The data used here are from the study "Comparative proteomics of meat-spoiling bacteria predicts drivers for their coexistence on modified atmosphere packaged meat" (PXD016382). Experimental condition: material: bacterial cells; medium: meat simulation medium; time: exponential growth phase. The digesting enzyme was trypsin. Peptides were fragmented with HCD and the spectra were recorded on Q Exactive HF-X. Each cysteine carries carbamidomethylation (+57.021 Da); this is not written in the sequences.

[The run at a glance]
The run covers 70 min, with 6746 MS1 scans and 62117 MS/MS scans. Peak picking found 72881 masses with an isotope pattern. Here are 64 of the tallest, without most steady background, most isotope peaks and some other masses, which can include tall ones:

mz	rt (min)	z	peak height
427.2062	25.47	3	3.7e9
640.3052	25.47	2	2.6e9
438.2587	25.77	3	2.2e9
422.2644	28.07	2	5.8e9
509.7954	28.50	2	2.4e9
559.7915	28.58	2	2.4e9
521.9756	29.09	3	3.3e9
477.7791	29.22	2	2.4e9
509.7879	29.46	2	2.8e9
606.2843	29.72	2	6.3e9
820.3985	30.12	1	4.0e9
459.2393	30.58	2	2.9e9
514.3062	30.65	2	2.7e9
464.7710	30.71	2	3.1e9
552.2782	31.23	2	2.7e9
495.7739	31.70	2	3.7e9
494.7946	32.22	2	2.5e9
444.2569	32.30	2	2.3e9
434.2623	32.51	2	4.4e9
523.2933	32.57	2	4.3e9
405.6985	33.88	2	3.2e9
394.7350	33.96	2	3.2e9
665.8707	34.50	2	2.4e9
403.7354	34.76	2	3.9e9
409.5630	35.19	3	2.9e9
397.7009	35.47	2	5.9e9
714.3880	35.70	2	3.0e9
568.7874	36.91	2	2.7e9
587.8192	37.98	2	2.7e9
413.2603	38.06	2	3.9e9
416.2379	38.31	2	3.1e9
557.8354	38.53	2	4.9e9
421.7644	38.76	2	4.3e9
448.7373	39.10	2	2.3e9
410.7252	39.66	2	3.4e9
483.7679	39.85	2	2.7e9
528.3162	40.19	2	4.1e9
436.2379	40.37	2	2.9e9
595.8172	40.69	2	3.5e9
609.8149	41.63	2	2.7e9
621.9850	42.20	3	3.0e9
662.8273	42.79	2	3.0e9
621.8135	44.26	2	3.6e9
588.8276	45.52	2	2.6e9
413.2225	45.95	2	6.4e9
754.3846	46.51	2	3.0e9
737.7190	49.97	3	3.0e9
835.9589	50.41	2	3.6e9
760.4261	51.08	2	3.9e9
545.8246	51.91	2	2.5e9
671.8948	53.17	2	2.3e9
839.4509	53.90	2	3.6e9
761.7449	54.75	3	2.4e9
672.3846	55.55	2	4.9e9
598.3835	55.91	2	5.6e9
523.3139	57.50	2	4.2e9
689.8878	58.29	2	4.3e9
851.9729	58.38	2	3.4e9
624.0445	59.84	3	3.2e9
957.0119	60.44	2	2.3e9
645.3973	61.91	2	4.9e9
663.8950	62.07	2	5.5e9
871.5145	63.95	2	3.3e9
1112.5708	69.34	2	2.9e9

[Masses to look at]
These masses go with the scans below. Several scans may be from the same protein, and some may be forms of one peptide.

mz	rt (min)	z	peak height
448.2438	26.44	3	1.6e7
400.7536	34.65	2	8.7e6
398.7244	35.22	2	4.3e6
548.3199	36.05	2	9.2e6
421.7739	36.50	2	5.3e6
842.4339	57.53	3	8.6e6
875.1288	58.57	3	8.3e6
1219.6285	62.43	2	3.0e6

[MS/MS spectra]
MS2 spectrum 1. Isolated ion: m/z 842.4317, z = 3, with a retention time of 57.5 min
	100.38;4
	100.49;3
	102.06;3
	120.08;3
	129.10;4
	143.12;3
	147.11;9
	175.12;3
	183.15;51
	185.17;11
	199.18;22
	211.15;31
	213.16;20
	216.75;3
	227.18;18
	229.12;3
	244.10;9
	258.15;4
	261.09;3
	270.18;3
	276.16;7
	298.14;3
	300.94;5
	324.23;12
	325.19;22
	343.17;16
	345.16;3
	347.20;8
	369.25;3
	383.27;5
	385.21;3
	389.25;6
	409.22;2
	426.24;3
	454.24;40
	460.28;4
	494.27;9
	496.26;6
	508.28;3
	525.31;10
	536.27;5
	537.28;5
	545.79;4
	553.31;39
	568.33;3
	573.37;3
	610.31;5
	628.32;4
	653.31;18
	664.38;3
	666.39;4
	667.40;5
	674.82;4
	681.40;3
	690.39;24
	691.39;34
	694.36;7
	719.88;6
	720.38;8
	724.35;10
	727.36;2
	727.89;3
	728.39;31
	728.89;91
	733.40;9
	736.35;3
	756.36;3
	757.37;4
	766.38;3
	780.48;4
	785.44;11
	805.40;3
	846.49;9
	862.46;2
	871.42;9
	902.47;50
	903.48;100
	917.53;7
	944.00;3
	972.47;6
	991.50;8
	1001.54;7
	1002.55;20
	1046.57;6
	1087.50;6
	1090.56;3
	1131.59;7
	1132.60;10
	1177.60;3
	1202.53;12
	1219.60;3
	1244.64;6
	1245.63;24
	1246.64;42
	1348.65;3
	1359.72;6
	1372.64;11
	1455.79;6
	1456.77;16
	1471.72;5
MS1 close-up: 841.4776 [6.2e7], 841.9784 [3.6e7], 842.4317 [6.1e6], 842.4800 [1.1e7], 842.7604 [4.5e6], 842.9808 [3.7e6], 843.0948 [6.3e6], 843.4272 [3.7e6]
Sequences that fit:
- LAAEHATPAEVEEMEAICLAIEK: fairly confident, 90%
Annotation:
y1: 147.11
y2: 276.16
y3: 389.25
y4: 460.28
y5: 573.37
y6: 733.40
y7: 846.49
y8: 917.53
y9: 1046.57
y10: 1177.60
y20+++: 757.37
b4: 385.21
b7: 694.36
b9: 862.46
b10: 991.50
b10++: 496.26
b11: 1090.56
b11++: 545.79
b12: 1219.60
b12++: 610.31
b13: 1348.65
b13++: 674.82
y1-H2O: 129.10
y2-H2O: 258.15
imm E: 102.06
Likely also present: ILPINEVPDPVFAEK, 2+, precursor 840.98. Ions: b2 227.18, b3 324.23, y3 347.20, y4 494.27, y6 690.39, y8 902.47, y9 1001.54, y11 1244.64

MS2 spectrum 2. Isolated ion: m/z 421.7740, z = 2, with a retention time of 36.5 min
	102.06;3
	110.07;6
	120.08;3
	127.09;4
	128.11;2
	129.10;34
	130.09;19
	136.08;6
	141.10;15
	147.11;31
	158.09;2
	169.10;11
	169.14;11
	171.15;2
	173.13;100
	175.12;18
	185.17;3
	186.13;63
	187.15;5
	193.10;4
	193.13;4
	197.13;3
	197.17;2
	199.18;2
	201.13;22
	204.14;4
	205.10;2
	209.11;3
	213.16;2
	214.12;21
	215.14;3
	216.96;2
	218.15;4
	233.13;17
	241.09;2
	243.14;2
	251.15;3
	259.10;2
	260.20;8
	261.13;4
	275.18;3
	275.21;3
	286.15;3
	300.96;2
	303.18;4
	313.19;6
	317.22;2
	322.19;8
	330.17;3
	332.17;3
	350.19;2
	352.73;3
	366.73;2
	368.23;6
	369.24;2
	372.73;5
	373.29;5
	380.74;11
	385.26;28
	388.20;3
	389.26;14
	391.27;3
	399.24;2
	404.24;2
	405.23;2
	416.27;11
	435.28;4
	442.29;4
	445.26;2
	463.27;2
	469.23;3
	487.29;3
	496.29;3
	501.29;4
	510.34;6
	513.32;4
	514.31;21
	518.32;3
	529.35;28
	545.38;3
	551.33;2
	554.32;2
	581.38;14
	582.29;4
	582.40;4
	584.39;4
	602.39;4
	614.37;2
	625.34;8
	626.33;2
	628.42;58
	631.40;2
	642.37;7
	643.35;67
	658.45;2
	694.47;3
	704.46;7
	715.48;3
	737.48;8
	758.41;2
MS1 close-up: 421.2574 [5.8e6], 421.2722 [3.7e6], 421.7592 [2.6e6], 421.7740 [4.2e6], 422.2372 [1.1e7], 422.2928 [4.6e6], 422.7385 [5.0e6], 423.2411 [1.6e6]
Sequences that fit:
- NVVIIQR at M+1: fairly confident, 95%
Annotation:
y1: 175.12
y2: 303.18
y3: 416.27
y4: 529.35
y5: 628.42
b2: 214.12
b3: 313.19
y1-NH3: 158.09
y3-NH3: 399.24
a2: 186.13

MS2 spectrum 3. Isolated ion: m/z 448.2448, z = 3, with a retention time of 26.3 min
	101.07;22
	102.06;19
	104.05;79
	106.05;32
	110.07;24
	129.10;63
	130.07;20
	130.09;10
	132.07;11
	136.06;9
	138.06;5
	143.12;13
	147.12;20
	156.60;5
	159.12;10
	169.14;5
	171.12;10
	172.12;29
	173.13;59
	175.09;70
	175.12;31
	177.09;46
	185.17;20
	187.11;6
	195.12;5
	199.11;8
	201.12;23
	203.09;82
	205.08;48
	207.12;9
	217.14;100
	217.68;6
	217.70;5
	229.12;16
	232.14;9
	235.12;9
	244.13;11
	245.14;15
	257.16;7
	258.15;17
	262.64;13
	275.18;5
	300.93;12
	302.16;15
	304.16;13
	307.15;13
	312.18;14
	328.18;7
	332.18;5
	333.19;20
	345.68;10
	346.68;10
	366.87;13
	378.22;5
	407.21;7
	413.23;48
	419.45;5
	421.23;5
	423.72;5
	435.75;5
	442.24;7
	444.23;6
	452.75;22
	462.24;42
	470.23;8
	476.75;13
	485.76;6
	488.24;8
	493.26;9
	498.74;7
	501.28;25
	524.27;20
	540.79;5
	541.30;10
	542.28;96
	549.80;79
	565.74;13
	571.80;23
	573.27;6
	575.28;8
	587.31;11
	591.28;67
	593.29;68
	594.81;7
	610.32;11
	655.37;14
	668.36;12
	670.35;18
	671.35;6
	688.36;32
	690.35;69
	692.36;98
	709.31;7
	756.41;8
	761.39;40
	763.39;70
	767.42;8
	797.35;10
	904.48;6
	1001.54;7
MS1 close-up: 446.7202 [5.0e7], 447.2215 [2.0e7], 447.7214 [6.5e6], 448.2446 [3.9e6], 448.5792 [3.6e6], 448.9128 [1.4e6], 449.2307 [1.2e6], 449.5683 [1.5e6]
Sequences that fit:
- SLKEETIETHR: fairly confident, 95%
Annotation:
y1: 175.12
y2: 312.18
y2++: 156.60
y3: 413.23
y3++: 207.12
y4: 542.28
y5: 655.37
y5++: 328.18
y6: 756.41
y9++: 571.80
b2: 201.12
b5: 587.31
b6: 688.36
y4-H2O: 524.27
y4-H2O++: 262.64
y8-H2O++: 498.74
b6-H2O: 670.35
a2: 173.13
precursor-H2O+++: 442.24
int. KEET: 488.24
imm E: 102.06
imm H: 110.07

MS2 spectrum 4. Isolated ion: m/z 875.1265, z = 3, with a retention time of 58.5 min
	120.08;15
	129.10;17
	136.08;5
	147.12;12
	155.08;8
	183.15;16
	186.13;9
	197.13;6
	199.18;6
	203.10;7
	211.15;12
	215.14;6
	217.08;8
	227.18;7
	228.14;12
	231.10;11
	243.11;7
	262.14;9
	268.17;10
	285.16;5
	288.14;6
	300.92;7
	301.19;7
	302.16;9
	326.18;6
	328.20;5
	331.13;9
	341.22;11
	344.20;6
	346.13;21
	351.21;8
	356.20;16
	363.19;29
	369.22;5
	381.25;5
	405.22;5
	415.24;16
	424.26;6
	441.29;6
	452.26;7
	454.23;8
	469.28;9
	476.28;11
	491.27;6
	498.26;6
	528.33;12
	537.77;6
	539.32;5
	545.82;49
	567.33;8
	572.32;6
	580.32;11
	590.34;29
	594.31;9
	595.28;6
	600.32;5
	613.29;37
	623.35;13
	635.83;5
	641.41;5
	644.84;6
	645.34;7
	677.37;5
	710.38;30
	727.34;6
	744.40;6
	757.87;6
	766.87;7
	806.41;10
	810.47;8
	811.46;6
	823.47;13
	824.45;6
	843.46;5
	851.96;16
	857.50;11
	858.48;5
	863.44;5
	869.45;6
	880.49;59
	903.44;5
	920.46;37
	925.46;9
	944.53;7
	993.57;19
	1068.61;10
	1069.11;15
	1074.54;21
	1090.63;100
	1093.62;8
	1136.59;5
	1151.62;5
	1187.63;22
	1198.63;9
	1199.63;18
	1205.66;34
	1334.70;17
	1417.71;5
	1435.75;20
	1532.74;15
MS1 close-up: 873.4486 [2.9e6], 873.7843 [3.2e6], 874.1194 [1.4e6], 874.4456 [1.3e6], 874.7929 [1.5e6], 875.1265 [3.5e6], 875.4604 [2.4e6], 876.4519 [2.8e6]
Sequences that fit:
- GKGTFVSENPGLTEDPLGLSFITDK at M+1: confident, 99%
Annotation:
y1: 147.12
y2: 262.14
y3: 363.19
y4: 476.28
y5: 623.35
y6: 710.38
y7: 823.47
y8: 880.49
y9: 993.57
y10: 1090.63
y10++: 545.82
y11: 1205.66
y12: 1334.70
y13: 1435.75
y16++: 851.96
b2: 186.13
b4: 344.20
b5: 491.27
b6: 590.34
b7: 677.37
b8: 806.41
b9: 920.46
b11: 1074.54
b11++: 537.77
b12: 1187.63
b12++: 594.31
b13++: 644.84
b14: 1417.71
b15: 1532.74
b15++: 766.87
y1-H2O: 129.10
b6-H2O: 572.32
b13-H2O++: 635.83
b15-H2O++: 757.87
int. PG: 155.08
int. PL-CO: 183.15
int. LT-H2O: 197.13
int. TE-CO: 203.10
int. PL: 211.15
int. LT: 215.14
int. SE: 217.08
int. TE: 231.10
int. PGL: 268.17
int. DPL: 326.18
int. SEN: 331.13
int. TED: 346.13
int. PGLT: 369.22
int. PLGL: 381.25
int. GTFV: 405.22
int. PGLTE: 498.26
int. PGLTED: 613.29
imm F: 120.08
b13++ 13C: 645.34

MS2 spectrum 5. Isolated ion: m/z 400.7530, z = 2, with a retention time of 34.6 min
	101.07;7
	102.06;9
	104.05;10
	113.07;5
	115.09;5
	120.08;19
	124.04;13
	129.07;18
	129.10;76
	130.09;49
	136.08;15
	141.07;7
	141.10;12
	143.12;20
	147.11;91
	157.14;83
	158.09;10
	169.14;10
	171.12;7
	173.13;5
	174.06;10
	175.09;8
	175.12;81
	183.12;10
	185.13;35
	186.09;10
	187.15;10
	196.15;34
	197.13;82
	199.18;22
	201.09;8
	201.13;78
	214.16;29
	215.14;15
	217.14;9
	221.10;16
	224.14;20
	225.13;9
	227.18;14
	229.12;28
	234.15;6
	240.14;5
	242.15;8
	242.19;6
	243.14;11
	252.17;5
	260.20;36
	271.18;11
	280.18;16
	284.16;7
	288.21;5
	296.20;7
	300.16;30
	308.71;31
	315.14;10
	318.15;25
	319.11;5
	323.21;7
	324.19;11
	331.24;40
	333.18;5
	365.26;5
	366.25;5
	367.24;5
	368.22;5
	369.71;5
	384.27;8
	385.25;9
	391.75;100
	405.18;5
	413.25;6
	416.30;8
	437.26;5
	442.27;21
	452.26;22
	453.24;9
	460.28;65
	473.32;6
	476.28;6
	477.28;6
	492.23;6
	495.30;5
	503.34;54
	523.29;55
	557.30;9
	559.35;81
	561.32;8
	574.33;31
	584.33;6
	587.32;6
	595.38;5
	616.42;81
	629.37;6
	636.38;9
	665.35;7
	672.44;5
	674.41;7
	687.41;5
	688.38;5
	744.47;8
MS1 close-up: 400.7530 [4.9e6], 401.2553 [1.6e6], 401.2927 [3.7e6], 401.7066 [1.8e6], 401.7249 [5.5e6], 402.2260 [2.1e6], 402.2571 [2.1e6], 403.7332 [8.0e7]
Sequences that fit:
- QIVEAIK: fairly confident, 90%
Annotation:
y1: 147.11
y2: 260.20
y3: 331.24
y4: 460.28
y5: 559.35
y5++: 280.18
y6: 672.44
b2: 242.15
y1-H2O: 129.10
y1-NH3: 130.09
y2-H2O: 242.19
y4-H2O: 442.27
b2-H2O: 224.14
b2-NH3: 225.13
b3-H2O: 323.21
b3-NH3: 324.19
b4-H2O: 452.26
b4-NH3: 453.24
b5-H2O: 523.29
b6-H2O: 636.38
a1: 101.07
a2: 214.16
precursor-H2O++: 391.75
int. VEA: 300.16
int. IVEA: 413.25
imm E: 102.06
Likely also present: AIISLKR, 2+, precursor 400.78. Ions: y1 175.12, b2 185.13, b4 385.25, y3 416.30, y4 503.34, y5 616.42

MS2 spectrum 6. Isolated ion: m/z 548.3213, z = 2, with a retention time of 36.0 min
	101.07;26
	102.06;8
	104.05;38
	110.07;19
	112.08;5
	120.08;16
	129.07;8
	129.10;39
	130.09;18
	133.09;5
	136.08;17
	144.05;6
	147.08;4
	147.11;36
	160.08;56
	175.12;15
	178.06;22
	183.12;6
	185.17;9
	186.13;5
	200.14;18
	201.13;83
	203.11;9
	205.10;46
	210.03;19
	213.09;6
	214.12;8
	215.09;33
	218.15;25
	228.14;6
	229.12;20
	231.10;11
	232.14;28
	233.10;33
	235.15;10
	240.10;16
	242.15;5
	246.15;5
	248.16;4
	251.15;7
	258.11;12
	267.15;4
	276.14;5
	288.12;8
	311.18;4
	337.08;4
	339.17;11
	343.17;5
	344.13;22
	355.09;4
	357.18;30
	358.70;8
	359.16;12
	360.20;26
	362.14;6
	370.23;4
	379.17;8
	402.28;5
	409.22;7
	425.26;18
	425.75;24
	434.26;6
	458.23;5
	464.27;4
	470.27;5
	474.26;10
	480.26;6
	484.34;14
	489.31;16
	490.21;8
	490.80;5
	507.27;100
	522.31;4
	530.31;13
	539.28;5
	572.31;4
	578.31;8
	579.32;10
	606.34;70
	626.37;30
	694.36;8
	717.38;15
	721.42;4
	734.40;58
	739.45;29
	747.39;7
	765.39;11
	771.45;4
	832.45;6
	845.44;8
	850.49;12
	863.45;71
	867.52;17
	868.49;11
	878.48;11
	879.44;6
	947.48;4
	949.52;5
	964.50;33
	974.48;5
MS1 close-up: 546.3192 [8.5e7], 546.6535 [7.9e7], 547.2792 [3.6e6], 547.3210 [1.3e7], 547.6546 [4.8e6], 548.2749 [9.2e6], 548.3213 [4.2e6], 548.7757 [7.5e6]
Sequences that fit:
- DIQLHSAIAK: confident, 99%
Annotation:
y1: 147.11
y2: 218.15
y4: 402.28
y5: 489.31
y6: 626.37
y7: 739.45
y7++: 370.23
y8: 867.52
y8++: 434.26
y9++: 490.80
b2: 229.12
b3: 357.18
b4: 470.27
b6: 694.36
b7: 765.39
b8: 878.48
b9: 949.52
y1-H2O: 129.10
y1-NH3: 130.09
y2-H2O: 200.14
y8-NH3: 850.49
y8-H2O++: 425.26
y8-NH3++: 425.75
b3-H2O: 339.17
b7-H2O: 747.39
a2: 201.13
int. LHSA: 409.22
imm Q: 101.07
imm H: 110.07
Likely also present: MTEQVFQGR, 2+, precursor 548.27. Ions: y1 175.12, y2 232.14, b2 233.10, y3 360.20, b3 362.14, b4 490.21, y4 507.27, y5 606.34, y6 734.40, y7 863.45, y8 964.50

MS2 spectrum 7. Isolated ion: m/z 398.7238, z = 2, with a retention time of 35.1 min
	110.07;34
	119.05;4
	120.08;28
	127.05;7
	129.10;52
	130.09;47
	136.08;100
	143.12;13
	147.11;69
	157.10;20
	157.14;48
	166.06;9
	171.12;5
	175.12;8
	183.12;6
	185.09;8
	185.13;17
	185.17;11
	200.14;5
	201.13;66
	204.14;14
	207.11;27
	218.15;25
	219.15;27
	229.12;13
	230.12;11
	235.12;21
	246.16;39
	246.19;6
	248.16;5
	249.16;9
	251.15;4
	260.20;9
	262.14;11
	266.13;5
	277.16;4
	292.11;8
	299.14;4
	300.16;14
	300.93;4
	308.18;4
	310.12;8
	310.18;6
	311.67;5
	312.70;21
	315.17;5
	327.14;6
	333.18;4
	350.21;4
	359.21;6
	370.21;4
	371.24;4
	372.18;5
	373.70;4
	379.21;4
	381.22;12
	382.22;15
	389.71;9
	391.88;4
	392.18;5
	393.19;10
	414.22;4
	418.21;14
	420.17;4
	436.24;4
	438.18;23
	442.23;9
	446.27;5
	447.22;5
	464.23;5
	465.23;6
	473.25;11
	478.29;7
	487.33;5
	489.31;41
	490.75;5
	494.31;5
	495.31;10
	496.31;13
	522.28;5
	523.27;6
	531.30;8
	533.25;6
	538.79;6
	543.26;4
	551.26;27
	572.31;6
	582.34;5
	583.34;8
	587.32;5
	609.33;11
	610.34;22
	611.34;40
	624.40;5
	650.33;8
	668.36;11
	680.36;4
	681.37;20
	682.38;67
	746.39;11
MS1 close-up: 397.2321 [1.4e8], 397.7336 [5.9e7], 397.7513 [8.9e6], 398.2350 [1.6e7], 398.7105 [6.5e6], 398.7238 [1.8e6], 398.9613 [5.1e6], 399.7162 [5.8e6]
Sequences that fit:
- NHGEIVK: tentative, 55%
Annotation:
y1: 147.11
y2: 246.19
b4: 438.18
b5: 551.26
b6: 650.33
y1-H2O: 129.10
y1-NH3: 130.09
y6-NH3++: 333.18
b3-NH3: 292.11
b4-H2O: 420.17
b5-H2O: 533.25
a5: 523.27
int. GEI: 300.16
imm H: 110.07

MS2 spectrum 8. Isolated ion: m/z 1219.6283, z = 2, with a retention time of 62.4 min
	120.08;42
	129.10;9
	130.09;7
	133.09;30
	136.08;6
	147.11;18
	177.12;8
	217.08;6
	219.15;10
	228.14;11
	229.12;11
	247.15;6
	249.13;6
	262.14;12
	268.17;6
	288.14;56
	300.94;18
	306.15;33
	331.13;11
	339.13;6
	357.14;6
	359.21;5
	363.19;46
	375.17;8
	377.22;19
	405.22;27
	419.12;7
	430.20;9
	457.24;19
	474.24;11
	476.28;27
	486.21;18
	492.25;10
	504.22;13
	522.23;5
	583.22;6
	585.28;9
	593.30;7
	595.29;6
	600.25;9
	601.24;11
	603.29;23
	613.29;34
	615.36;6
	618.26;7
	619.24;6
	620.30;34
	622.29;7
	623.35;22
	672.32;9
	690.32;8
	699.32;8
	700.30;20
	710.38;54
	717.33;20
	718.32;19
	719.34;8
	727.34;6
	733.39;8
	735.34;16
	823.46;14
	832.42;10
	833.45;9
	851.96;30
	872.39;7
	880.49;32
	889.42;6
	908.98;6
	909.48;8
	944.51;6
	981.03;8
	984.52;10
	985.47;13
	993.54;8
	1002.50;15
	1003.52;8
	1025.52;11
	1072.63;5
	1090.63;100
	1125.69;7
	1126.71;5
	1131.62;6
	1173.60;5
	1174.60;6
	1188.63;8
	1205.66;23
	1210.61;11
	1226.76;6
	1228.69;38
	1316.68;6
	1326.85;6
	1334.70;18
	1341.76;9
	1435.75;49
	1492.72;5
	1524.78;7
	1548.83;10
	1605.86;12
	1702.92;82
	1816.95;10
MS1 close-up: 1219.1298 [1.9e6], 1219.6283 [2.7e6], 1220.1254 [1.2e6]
Sequences that fit:
- GTFVSENPGLTEDPLGLSFITDK at M+1: confident, 99%
Annotation:
y1: 147.11
y2: 262.14
y3: 363.19
y4: 476.28
y5: 623.35
y6: 710.38
y8: 880.49
y10: 1090.63
y11: 1205.66
y12: 1334.70
y13: 1435.75
y14: 1548.83
y15: 1605.86
y16: 1702.92
y16++: 851.96
y17: 1816.95
y17++: 908.98
b3: 306.15
b4: 405.22
b5: 492.25
b7: 735.34
b9: 889.42
b10: 1002.50
y1-H2O: 129.10
y1-NH3: 130.09
y11-NH3: 1188.63
b3-H2O: 288.14
b5-H2O: 474.24
b6-H2O: 603.29
b7-H2O: 717.33
b7-NH3: 718.32
b9-NH3: 872.39
b10-NH3: 985.47
a4: 377.22
precursor-NH3++: 1210.61
int. SE: 217.08
int. FV-CO: 219.15
int. FV: 247.15
int. TF: 249.13
int. PGL: 268.17
int. SEN: 331.13
int. VSEN: 430.20
int. PGLTED: 613.29
int. PLGLSF: 615.36
imm F: 120.08
y17++ 13C: 909.48

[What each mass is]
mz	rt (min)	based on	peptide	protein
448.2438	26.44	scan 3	SLKEETIETHR	FadR family transcriptional regulator (A0AAW8R9B2)
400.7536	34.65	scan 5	QIVEAIK	FadR family transcriptional regulator (A0AAW8R9B2)
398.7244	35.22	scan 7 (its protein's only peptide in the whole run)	NHGEIVK (uncertain)	SpaA isopeptide-forming pilin-related protein (A0AAW8R969), if the peptide is right (rests on one peptide)
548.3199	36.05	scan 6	DIQLHSAIAK	FadR family transcriptional regulator (A0AAW8R9B2)
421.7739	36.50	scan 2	NVVIIQR at M+1	FadR family transcriptional regulator (A0AAW8R9B2)
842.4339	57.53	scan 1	LAAEHATPAEVEEMEAICLAIEK	FadR family transcriptional regulator (A0AAW8R9B2)
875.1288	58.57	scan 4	GKGTFVSENPGLTEDPLGLSFITDK at M+1	FadR family transcriptional regulator (A0AAW8R9B2)
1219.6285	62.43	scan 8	GTFVSENPGLTEDPLGLSFITDK at M+1	FadR family transcriptional regulator (A0AAW8R9B2)

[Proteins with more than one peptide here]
- Scans 1, 2, 3, 4, 5, 6 and 8: 7 peptides of FadR family transcriptional regulator (MX635_00485, A0AAW8R9B2). These scans cover residues 63-94, 115-137, 149-158 and 186-203 of its 227 residues.